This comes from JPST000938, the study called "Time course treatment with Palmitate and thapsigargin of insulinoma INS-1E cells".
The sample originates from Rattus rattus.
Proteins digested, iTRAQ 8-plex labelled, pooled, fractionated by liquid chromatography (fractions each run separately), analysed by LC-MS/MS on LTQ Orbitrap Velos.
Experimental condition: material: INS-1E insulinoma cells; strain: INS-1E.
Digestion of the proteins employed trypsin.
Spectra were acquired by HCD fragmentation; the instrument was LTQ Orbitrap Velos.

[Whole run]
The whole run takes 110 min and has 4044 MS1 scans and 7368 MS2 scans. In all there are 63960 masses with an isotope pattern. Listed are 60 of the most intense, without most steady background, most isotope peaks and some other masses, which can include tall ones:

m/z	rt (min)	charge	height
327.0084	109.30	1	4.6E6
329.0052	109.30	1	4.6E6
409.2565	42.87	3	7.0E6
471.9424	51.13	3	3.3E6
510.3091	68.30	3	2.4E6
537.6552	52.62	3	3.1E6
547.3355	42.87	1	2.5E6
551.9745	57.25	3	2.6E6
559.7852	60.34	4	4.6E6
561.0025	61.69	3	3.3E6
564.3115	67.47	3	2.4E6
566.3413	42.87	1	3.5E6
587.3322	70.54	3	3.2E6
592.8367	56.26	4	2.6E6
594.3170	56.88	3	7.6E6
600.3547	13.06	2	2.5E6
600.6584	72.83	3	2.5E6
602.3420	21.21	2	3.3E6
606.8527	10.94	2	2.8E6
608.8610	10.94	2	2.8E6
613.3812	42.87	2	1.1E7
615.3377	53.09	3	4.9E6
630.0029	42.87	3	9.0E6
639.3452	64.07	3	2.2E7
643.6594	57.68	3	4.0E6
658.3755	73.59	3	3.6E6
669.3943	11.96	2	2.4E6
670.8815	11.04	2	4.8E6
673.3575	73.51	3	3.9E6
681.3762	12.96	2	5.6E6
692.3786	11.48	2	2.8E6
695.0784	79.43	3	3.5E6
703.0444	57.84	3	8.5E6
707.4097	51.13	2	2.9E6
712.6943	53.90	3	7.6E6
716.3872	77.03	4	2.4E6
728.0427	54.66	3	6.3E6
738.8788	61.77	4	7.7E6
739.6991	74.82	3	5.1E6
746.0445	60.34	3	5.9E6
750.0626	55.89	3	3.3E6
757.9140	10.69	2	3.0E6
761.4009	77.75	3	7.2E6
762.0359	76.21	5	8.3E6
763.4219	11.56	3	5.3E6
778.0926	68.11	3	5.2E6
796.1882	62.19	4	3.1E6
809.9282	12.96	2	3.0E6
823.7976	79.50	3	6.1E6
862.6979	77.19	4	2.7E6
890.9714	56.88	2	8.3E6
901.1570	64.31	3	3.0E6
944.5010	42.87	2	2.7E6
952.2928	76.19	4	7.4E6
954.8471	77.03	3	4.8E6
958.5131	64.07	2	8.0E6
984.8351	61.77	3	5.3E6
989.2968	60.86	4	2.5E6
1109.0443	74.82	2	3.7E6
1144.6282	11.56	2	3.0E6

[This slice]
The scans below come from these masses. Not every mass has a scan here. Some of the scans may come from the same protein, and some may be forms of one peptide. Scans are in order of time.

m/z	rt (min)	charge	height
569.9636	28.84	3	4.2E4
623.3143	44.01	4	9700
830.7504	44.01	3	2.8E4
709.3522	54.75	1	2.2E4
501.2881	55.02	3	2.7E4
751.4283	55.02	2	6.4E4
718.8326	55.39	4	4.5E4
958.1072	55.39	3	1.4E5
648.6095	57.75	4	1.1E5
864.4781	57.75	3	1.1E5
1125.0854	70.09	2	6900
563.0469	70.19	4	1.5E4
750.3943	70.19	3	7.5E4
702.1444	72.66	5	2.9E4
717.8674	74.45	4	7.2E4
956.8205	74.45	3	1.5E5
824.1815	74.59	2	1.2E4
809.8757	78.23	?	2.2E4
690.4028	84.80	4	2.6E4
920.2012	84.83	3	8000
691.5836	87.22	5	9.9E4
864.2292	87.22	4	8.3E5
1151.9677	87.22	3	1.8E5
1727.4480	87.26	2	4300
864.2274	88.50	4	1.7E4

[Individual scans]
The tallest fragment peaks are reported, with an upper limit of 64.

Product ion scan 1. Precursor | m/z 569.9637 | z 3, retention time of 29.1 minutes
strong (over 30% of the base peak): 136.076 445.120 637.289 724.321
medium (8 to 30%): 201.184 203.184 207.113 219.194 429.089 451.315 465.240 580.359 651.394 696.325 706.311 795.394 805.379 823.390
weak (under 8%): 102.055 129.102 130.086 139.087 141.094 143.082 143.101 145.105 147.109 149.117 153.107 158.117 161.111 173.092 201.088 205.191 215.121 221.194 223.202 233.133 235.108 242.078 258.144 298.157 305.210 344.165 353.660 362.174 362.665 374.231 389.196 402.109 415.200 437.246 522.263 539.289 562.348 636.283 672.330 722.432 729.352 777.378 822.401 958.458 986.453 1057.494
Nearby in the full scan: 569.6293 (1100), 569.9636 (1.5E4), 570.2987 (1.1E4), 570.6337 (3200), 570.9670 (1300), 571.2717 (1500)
Peak identities:
451.315 y1 +K[iTRAQ8plex]
580.359 y2 +E
651.394 y3 +A
722.432 y4 +A
465.240 b1 +[iTRAQ8plex]-C[Carbamidomethyl]
522.263 b2 +G
637.289 b3 +D
724.321 b4 +S
823.390 b5 +V
986.453 b6 +Y
1057.494 b7 +A
562.348 y2-H2O
706.311 b4-H2O
805.379 b5-H2O
437.246 a1
696.325 a4
795.394 a5
958.458 a6
143.082 internal AA
173.092 internal AE-CO
201.088 internal AE
207.113 internal YA-CO
235.108 internal YA
102.055 immonium E
136.076 immonium Y
305.210 cleaved tag
Best match: [iTRAQ8plex]-C[Carbamidomethyl]GDSVYAAEK[iTRAQ8plex] (0.99)
From: Cysteine and glycine-rich protein 2 (Csrp2, Q62908, Rattus norvegicus)

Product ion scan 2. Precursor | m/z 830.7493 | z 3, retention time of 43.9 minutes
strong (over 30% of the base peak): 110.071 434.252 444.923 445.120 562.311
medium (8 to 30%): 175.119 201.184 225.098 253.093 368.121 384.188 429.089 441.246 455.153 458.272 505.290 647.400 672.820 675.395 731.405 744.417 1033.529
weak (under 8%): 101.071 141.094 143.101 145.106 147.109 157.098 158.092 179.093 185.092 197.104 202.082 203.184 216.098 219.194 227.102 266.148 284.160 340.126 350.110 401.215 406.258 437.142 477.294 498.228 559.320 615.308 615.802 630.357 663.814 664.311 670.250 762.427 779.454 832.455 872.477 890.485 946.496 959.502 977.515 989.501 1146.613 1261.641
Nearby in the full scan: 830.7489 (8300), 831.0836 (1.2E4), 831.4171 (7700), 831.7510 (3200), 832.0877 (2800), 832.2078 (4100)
Peak identities:
175.119 y1 +R
458.272 y4 +PSV
559.320 y5 +T
630.357 y6 +A
731.405 y7 +T
832.455 y8 +T
946.496 y9 +N
1033.529 y10 +S
1146.613 y11 +L
1261.641 y12 +D
434.252 b1 +[iTRAQ8plex]-E
505.290 b2 +A
562.311 b3 +G
675.395 b4 +L
762.427 b5 +S
890.485 b6 +Q
977.515 b7 +S
615.308 b9++ +HD
672.820 b10++ +D
158.092 y1-NH3
441.246 y4-NH3
744.417 b5-H2O
872.477 b6-H2O
959.502 b7-H2O
663.814 b10-H2O++
664.311 b10-NH3++
406.258 a1
477.294 a2
647.400 a4
157.098 internal PS-CO
185.092 internal PS
197.104 internal SH-CO
202.082 internal SN
216.098 internal SQ
225.098 internal SH
253.093 internal HD
266.148 internal PSV-H2O
284.160 internal PSV
340.126 internal SHD
368.121 internal HDD
455.153 internal SHDD
101.071 immonium Q
110.071 immonium H
615.802 b9++ M+1
Best match: [iTRAQ8plex]-EAGLSQSHDDLSNTTATPSVR (0.99)
From: C2CD2-like (C2cd2l, F7EUW3, Rattus norvegicus)

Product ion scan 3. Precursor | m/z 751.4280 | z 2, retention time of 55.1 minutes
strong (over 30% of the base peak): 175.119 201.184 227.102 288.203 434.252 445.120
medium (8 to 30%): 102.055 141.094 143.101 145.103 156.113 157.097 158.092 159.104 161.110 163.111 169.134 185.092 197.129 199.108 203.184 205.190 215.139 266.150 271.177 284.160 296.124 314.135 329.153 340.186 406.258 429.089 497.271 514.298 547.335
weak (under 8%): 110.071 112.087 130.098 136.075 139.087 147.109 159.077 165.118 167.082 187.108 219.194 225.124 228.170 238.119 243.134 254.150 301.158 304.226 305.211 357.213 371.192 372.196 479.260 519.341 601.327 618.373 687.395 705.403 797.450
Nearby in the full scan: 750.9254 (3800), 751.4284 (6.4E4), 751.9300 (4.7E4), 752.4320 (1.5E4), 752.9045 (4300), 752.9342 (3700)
Peak identities:
175.119 y1 +R
288.203 y2 +L
514.298 y4 +PE
601.327 y5 +S
797.450 y7 +PV
434.252 b1 +[iTRAQ8plex]-E
547.335 b2 +L
618.373 b3 +A
705.403 b4 +S
158.092 y1-NH3
271.177 y2-NH3
497.271 y4-NH3
687.395 b4-H2O
406.258 a1
519.341 a2
266.150 internal SPV-H2O
284.160 internal SPV
296.124 internal SPE-H2O
314.135 internal SPE
340.186 internal PEL
371.192 internal SPVS
102.055 immonium E
112.087 immonium R-NH3
305.211 cleaved tag
Best match: [iTRAQ8plex]-ELASPVSPELR (0.99)
From: E3 ubiquitin-protein ligase UBR4 (Ubr4, Q2TL32, Rattus norvegicus)

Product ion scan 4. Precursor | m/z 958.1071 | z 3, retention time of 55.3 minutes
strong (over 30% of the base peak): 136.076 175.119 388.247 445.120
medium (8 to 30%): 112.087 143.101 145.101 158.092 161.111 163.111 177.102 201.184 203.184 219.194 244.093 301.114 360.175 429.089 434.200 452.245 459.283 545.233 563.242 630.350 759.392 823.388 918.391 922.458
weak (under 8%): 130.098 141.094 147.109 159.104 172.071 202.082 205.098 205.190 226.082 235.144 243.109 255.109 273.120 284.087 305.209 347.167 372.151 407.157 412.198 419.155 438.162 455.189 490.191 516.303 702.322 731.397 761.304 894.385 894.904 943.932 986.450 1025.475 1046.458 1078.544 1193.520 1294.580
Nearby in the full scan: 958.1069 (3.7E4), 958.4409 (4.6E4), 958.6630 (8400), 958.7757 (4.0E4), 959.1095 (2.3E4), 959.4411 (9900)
Peak identities:
175.119 y1 +R
347.167 y3 +GD
434.200 y4 +S
563.242 y5 +E
360.175 y6++ +R
943.932 y17++
1025.475 y18++ +Y
452.245 b1 +[iTRAQ8plex]-M[Oxidation]
823.388 b5
986.450 b6 +Y
158.092 y1-NH3
273.120 y2-NH3
545.233 y5-H2O
702.322 y6-NH3
918.391 y8-NH3
1046.458 y9-NH3
1193.520 y10-NH3
1294.580 y11-NH3
459.283 b2-CH4SO
516.303 b3-CH4SO
630.350 b4-CH4SO
759.392 b5-CH4SO
922.458 b6-CH4SO
1078.544 b8-CH4SO
243.109 internal AGN
301.114 internal GNE
372.151 internal AGNE
407.157 internal NEY
112.087 immonium R-NH3
136.076 immonium Y
305.209 cleaved tag
Best match: [iTRAQ8plex]-M[Oxidation]AGNEYVGFSNATFQSERESGDR (0.90)
From: Glutaminase kidney isoform, mitochondrial (Gls, P13264, Rattus norvegicus)

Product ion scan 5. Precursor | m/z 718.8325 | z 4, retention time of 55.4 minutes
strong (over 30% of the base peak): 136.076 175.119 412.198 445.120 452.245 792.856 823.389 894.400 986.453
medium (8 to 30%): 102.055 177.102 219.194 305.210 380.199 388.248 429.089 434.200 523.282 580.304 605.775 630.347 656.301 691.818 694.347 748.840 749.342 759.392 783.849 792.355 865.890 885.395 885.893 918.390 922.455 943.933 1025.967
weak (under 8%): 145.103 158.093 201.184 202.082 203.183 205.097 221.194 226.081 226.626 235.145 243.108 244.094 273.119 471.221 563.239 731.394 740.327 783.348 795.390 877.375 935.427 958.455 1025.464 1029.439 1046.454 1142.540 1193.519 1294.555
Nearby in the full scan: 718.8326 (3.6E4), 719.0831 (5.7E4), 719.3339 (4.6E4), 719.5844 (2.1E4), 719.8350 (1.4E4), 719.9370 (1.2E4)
The same neutral mass as scan 4, at another charge and at about the same time. The peaks in common include that scan's b1, b5, b6, y1, y4, y5, y17++ and y18++.
Peak identities:
175.119 y1 +R
434.200 y4 +SGD
563.239 y5 +E
935.427 y8 +SER
605.775 y10++ +FQ
656.301 y11++ +T
691.818 y12++ +A
748.840 y13++ +N
792.355 y14++ +S
865.890 y15++ +F
894.400 y16++ +G
943.933 y17++ +V
1025.464 y18++ +Y
452.245 b1 +[iTRAQ8plex]-M[Oxidation]
523.282 b2 +A
580.304 b3 +G
694.347 b4 +N
823.389 b5 +E
986.453 b6 +Y
1142.540 b8 +VG
158.093 y1-NH3
273.119 y2-NH3
918.390 y8-NH3
1046.454 y9-NH3
1193.519 y10-NH3
1294.555 y11-NH3
740.327 y13-NH3++
783.348 y14-H2O++
783.849 y14-NH3++
885.395 y16-H2O++
885.893 y16-NH3++
630.347 b4-CH4SO
759.392 b5-CH4SO
922.455 b6-CH4SO
795.390 a5
958.455 a6
177.102 internal GF-CO
202.082 internal SN
205.097 internal GF
226.081 internal NE-H2O
243.108 internal AGN
244.094 internal NE
102.055 immonium E
136.076 immonium Y
305.210 cleaved tag
749.342 y13++ M+1
792.856 y14++ M+1
1025.967 y18++ M+1
Best match: [iTRAQ8plex]-M[Oxidation]AGNEYVGFSNATFQSERESGDR (0.99)
From: Glutaminase kidney isoform, mitochondrial (Gls, P13264, Rattus norvegicus)

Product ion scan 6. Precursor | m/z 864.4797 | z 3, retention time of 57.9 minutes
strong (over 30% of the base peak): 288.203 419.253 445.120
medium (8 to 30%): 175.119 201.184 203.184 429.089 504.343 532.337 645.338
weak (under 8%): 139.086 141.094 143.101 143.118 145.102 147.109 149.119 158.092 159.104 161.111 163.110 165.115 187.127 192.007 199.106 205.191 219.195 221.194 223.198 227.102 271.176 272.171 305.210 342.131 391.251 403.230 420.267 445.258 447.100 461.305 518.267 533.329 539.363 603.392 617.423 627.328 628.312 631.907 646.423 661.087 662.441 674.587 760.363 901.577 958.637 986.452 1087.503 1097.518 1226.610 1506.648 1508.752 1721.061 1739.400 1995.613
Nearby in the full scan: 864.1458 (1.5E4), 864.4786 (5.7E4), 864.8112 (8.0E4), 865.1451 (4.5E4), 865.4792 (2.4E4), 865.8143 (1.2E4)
Peak identities:
175.119 y1 +R
288.203 y2 +L
403.230 y3 +D
645.338 y5 +QN
760.363 y6 +D
986.452 y8 +PE
1087.503 y9 +T
419.253 b1 +[iTRAQ8plex]-N
532.337 b2 +I
539.363 b4++ +LK[iTRAQ8plex]
603.392 b5++ +Q
631.907 b6++ +G
158.092 y1-NH3
271.176 y2-NH3
627.328 y5-H2O
628.312 y5-NH3
504.343 a2
617.423 a3
342.131 internal PED
305.210 cleaved tag
Best match: [iTRAQ8plex]-NILK[iTRAQ8plex]QGIETPEDQNDLR (0.99)
From: Splicing factor 1 (Sf1, F1LM37, Rattus norvegicus)

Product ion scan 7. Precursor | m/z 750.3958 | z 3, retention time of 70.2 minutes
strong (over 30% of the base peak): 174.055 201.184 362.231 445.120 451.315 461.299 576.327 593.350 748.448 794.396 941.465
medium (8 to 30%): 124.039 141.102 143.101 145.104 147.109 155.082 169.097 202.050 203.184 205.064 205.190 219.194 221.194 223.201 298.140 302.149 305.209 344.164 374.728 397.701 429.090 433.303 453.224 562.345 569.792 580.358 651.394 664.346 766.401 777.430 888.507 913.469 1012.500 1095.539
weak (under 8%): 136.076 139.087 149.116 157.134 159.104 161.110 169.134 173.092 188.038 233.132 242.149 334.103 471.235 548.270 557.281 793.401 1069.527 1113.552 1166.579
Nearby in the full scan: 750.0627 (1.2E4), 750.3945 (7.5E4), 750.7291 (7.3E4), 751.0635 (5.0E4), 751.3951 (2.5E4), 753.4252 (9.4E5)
Peak identities:
451.315 y1 +K[iTRAQ8plex]
580.358 y2 +E
651.394 y3 +A
748.448 y4 +P
374.728 y4++
362.231 b1 +[iTRAQ8plex]-G
461.299 b2 +V
576.327 b3 +D
794.396 b4 +W[Dioxidation]
941.465 b5 +F
1012.500 b6 +A
1113.552 b7 +T
562.345 y2-H2O
888.507 y6-CH4SO
1095.539 b7-H2O
1166.579 b8-H2O
433.303 a2
766.401 a4
913.469 a5
141.102 internal PA-CO
155.082 internal AT-H2O
169.097 internal PA
173.092 internal AT
205.064 internal GM[Oxidation]
242.149 internal AIG
298.140 internal PAE
334.103 internal DW[Dioxidation]
305.209 cleaved tag
Best match: [iTRAQ8plex]-GVDW[Dioxidation]FATAIGM[Oxidation]PAEK[iTRAQ8plex] (0.90)
From: Major facilitator superfamily domain containing 10 (Mfsd10, D3ZD83, Rattus norvegicus)

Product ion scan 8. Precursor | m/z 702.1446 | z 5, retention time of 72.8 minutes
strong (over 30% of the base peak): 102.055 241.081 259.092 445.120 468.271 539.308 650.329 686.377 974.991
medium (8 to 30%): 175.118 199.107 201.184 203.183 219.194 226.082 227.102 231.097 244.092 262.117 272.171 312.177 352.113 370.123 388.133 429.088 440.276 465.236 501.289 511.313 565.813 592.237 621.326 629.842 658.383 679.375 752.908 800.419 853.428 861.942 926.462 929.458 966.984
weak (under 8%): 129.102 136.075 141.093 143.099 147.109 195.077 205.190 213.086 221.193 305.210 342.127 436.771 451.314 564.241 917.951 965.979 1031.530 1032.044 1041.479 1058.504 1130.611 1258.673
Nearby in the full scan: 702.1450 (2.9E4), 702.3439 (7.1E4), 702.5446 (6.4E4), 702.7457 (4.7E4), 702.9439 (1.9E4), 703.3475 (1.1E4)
Peak identities:
175.118 y1 +R
312.177 y2 +H
436.771 y4++ +K[iTRAQ8plex]Q
501.289 y5++ +E
1130.611 y6 +E
565.813 y6++
1258.673 y7 +Q
629.842 y7++
679.375 y8++ +V
752.908 y9++ +F
861.942 y10++ +W[Dioxidation]
926.462 y11++ +E
974.991 y12++ +P
650.329 y12+++
1031.530 y13++ +L
468.271 b1 +[iTRAQ8plex]-Y
539.308 b2 +A
686.377 b3 +F
800.419 b4 +N
929.458 b5 +E
1058.504 b6 +E
621.326 y7-NH3++
853.428 y10-NH3++
917.951 y11-NH3++
965.979 y12-H2O++
1041.479 b6-NH3
440.276 a1
511.313 a2
658.383 a3
199.107 internal PE-CO
226.082 internal NE-H2O
227.102 internal PE
231.097 internal EE-CO
241.081 internal EE-H2O
244.092 internal NE
259.092 internal EE
262.117 internal FN
370.123 internal EEE-H2O
388.133 internal EEE
592.237 internal PEW[Dioxidation]F
102.055 immonium E
136.075 immonium Y
305.210 cleaved tag
1032.044 y13++ M+1
Best match: [iTRAQ8plex]-YAFNEEEEELPEW[Dioxidation]FVQEEK[iTRAQ8plex]QHR (0.90)
From: pre-rRNA 2'-O-ribose RNA methyltransferase FTSJ3 (Ftsj3, Q5RJT2, Rattus norvegicus)

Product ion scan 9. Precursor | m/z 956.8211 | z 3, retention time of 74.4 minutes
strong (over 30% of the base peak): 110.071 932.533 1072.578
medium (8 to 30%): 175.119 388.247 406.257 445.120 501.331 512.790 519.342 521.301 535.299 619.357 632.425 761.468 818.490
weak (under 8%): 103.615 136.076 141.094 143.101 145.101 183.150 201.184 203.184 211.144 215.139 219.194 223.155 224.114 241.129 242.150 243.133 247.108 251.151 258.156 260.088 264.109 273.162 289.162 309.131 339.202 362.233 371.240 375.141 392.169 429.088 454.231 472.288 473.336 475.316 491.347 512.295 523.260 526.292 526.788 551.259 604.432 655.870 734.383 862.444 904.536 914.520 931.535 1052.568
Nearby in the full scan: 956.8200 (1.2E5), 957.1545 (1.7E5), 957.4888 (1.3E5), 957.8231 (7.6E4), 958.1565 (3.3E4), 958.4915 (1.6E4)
Peak identities:
175.119 y1 +R
406.257 b1 +[iTRAQ8plex]-T
519.342 b2 +I
632.425 b3 +L
761.468 b4 +E
818.490 b5 +G
932.533 b6 +N
535.299 b7++ +H
655.870 b9++ +IQ
258.156 y2-CH4SO
371.240 y3-CH4SO
472.288 y4-CH4SO
619.357 y5-CH4SO
734.383 y6-CH4SO
862.444 y7-CH4SO
1072.578 y9-CH4SO
501.331 b2-H2O
914.520 b6-H2O
1052.568 b7-NH3
526.292 b7-H2O++
526.788 b7-NH3++
491.347 a2
604.432 a3
904.536 a6
183.150 internal PL-CO
211.144 internal PL
215.139 internal TL
223.155 internal HI-CO
242.150 internal IQ
243.133 internal LE
251.151 internal HI
260.088 internal SGD
309.131 internal GNH
339.202 internal PLQ
454.231 internal DPLQ
110.071 immonium H
136.076 immonium Y
Best match: [iTRAQ8plex]-TILEGNHIQYSGDPLQDFTLM[Oxidation]R (0.90)
From: CCAAT/enhancer-binding protein zeta (Cebpz, D3ZNU1, Rattus norvegicus)

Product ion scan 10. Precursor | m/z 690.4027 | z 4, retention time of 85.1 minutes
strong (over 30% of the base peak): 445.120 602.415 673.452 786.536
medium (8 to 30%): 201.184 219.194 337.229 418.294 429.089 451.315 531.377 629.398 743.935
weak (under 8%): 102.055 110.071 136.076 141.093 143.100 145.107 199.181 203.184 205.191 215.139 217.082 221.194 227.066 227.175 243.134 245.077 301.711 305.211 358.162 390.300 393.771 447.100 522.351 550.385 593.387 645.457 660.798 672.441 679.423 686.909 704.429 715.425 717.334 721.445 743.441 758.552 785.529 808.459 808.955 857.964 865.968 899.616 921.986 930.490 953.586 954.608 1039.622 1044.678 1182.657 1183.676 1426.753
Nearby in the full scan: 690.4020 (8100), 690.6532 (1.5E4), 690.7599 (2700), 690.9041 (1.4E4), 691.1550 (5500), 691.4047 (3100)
Peak identities:
451.315 y1 +K[iTRAQ8plex]
522.351 y2 +A
593.387 y3 +A
721.445 y4 +Q
1044.678 y7 +PLL
629.398 y9++ +GR
686.909 y10++ +N[Deamidated]
715.425 y11++ +G
743.935 y12++ +G
808.459 y13++ +E
865.968 y14++ +D
930.490 y15++ +E
418.294 b1 +[iTRAQ8plex]-L
531.377 b2 +L
602.415 b3 +A
673.452 b4 +A
786.536 b5 +L
899.616 b6 +L
857.964 b14++
704.429 y4-NH3
921.986 y15-NH3++
390.300 a1
645.457 a4
758.552 a5
199.181 internal LL-CO
215.139 internal LE-CO
217.082 internal ED-CO
227.066 internal ED-H2O
227.175 internal LL
243.134 internal LE
245.077 internal ED
358.162 internal LED
102.055 immonium E
305.211 cleaved tag
808.955 y13++ M+1
Best match: [iTRAQ8plex]-LLAALLEDEGGN[Deamidated]GRPLLQAAK[iTRAQ8plex] (0.98)
From: Talin 1 (Tln1, G3V852, Rattus norvegicus)

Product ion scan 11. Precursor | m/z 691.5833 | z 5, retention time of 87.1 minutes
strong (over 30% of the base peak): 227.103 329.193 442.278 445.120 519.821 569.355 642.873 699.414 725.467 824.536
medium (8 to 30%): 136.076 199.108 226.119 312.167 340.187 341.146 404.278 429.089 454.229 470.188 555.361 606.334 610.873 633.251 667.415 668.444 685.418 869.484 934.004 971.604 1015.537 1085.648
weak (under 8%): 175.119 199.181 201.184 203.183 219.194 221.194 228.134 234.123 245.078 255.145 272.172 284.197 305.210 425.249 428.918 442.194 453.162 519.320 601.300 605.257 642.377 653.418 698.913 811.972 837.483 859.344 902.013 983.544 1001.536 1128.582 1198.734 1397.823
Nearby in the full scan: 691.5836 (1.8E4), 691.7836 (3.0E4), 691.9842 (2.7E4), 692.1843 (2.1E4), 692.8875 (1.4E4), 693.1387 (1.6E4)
Peak identities:
175.119 y1 +R
272.172 y2 +P
329.193 y3 +G
442.278 y4 +I
555.361 y5 +L
668.444 y6 +L
725.467 y7 +G
824.536 y8 +V
971.604 y9 +F
1085.648 y10 +N
1198.734 y11 +I
404.278 b1 +[iTRAQ8plex]-V
606.334 b3 +SD
519.821 b4++ +K[iTRAQ8plex]
569.355 b5++ +V
642.873 b6++ +M[Oxidation]
1397.823 b7 +I
699.414 b7++
811.972 b9++ +PQ
869.484 b10++ +D
934.004 b11++ +E
1015.537 b12++ +Y
1128.582 b14++ +PE
255.145 y2-NH3
312.167 y3-NH3
425.249 y4-NH3
199.108 internal PE-CO
226.119 internal PQ
227.103 internal PE
228.134 internal IN
245.078 internal DE
284.197 internal GLL
340.187 internal PEI
341.146 internal PQD
454.229 internal IPQD
470.188 internal PQDE
601.300 internal PEINF
633.251 internal PQDEY
136.076 immonium Y
305.210 cleaved tag
Best match: [iTRAQ8plex]-VSDK[iTRAQ8plex]VM[Oxidation]IPQDEYPEINFVGLLIGPR (0.99)
From: Splicing factor 1 (Sf1, F1LM37, Rattus norvegicus)

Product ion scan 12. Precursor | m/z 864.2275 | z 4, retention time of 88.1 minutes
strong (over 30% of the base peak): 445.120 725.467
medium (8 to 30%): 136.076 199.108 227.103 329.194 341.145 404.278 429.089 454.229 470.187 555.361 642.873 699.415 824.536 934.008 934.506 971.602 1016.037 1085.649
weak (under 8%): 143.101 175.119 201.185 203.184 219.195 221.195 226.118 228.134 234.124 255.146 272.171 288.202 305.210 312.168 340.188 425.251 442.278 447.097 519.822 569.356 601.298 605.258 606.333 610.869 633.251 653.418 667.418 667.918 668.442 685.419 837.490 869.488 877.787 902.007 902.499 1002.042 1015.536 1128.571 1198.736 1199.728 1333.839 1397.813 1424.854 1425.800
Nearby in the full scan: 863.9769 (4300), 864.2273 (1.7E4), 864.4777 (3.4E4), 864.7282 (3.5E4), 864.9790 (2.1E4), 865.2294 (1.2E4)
Same neutral mass as scan 11, in a different charge state. Recurring here: scan 11's y4, y5, y6, y7, y8, y9, y10 and y11.
Peak identities:
175.119 y1 +R
272.171 y2 +P
329.194 y3 +G
442.278 y4 +I
555.361 y5 +L
668.442 y6 +L
725.467 y7 +G
824.536 y8 +V
971.602 y9 +F
1085.649 y10 +N
1198.736 y11 +I
404.278 b1 +[iTRAQ8plex]-V
606.333 b3 +SD
519.822 b4++ +K[iTRAQ8plex]
569.356 b5++ +V
642.873 b6++ +M[Oxidation]
1397.813 b7 +I
699.415 b7++
869.488 b10++ +PQD
934.008 b11++ +E
1015.536 b12++ +Y
1128.571 b14++ +PE
255.146 y2-NH3
312.168 y3-NH3
425.251 y4-NH3
1333.839 b7-CH4SO
199.108 internal PE-CO
226.118 internal PQ
227.103 internal PE
228.134 internal IN
340.188 internal PEI
341.145 internal PQD
454.229 internal IPQD
470.187 internal PQDE
601.298 internal PEINF
633.251 internal PQDEY
136.076 immonium Y
305.210 cleaved tag
934.506 b11++ M+1
1016.037 b12++ M+1
1199.728 y11 M+1
Best match: [iTRAQ8plex]-VSDK[iTRAQ8plex]VM[Oxidation]IPQDEYPEINFVGLLIGPR (0.99)
From: Splicing factor 1 (Sf1, F1LM37, Rattus norvegicus)

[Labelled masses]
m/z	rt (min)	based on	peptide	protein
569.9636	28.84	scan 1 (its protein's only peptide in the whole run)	[iTRAQ8plex]-C[Carbamidomethyl]GDSVYAAEK[iTRAQ8plex]	Csrp2 (rests on one peptide)
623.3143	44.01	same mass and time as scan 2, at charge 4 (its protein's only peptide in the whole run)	[iTRAQ8plex]-EAGLSQSHDDLSNTTATPSVR	C2cd2l (rests on one peptide)
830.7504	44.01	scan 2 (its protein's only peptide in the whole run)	[iTRAQ8plex]-EAGLSQSHDDLSNTTATPSVR	C2cd2l (rests on one peptide)
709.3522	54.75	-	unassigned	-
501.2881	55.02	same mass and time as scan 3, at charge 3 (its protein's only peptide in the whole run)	[iTRAQ8plex]-ELASPVSPELR	Ubr4 (rests on one peptide)
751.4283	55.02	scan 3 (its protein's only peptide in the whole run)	[iTRAQ8plex]-ELASPVSPELR	Ubr4 (rests on one peptide)
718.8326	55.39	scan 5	[iTRAQ8plex]-M[Oxidation]AGNEYVGFSNATFQSERESGDR	Gls
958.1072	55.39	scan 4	[iTRAQ8plex]-M[Oxidation]AGNEYVGFSNATFQSERESGDR	Gls
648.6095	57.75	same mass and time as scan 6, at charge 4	[iTRAQ8plex]-NILK[iTRAQ8plex]QGIETPEDQNDLR	Sf1
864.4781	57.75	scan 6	[iTRAQ8plex]-NILK[iTRAQ8plex]QGIETPEDQNDLR	Sf1
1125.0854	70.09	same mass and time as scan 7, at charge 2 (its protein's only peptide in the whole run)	[iTRAQ8plex]-GVDW[Dioxidation]FATAIGM[Oxidation]PAEK[iTRAQ8plex]	Mfsd10 (rests on one peptide)
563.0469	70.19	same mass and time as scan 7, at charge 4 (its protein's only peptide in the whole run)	[iTRAQ8plex]-GVDW[Dioxidation]FATAIGM[Oxidation]PAEK[iTRAQ8plex]	Mfsd10 (rests on one peptide)
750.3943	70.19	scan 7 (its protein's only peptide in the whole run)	[iTRAQ8plex]-GVDW[Dioxidation]FATAIGM[Oxidation]PAEK[iTRAQ8plex]	Mfsd10 (rests on one peptide)
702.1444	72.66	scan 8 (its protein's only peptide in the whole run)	[iTRAQ8plex]-YAFNEEEEELPEW[Dioxidation]FVQEEK[iTRAQ8plex]QHR	Ftsj3 (rests on one peptide)
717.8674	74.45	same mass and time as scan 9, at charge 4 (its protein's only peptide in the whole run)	[iTRAQ8plex]-TILEGNHIQYSGDPLQDFTLM[Oxidation]R	Cebpz (rests on one peptide)
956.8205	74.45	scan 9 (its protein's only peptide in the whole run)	[iTRAQ8plex]-TILEGNHIQYSGDPLQDFTLM[Oxidation]R	Cebpz (rests on one peptide)
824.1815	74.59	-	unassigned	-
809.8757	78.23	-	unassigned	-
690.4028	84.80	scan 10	[iTRAQ8plex]-LLAALLEDEGGN[Deamidated]GRPLLQAAK[iTRAQ8plex]	Tln1
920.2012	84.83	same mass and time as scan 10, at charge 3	[iTRAQ8plex]-LLAALLEDEGGN[Deamidated]GRPLLQAAK[iTRAQ8plex]	Tln1
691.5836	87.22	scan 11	[iTRAQ8plex]-VSDK[iTRAQ8plex]VM[Oxidation]IPQDEYPEINFVGLLIGPR	Sf1
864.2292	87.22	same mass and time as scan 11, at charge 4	[iTRAQ8plex]-VSDK[iTRAQ8plex]VM[Oxidation]IPQDEYPEINFVGLLIGPR	Sf1
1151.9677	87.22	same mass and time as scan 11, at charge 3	[iTRAQ8plex]-VSDK[iTRAQ8plex]VM[Oxidation]IPQDEYPEINFVGLLIGPR	Sf1
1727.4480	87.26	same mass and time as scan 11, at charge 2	[iTRAQ8plex]-VSDK[iTRAQ8plex]VM[Oxidation]IPQDEYPEINFVGLLIGPR	Sf1
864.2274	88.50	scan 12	[iTRAQ8plex]-VSDK[iTRAQ8plex]VM[Oxidation]IPQDEYPEINFVGLLIGPR	Sf1

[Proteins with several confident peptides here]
- Scans 6, 11 and 12: 2 peptides of Splicing factor 1 (Sf1, F1LM37, Rattus norvegicus). These scans cover residues 138-162 and 226-242 of its 641 residues.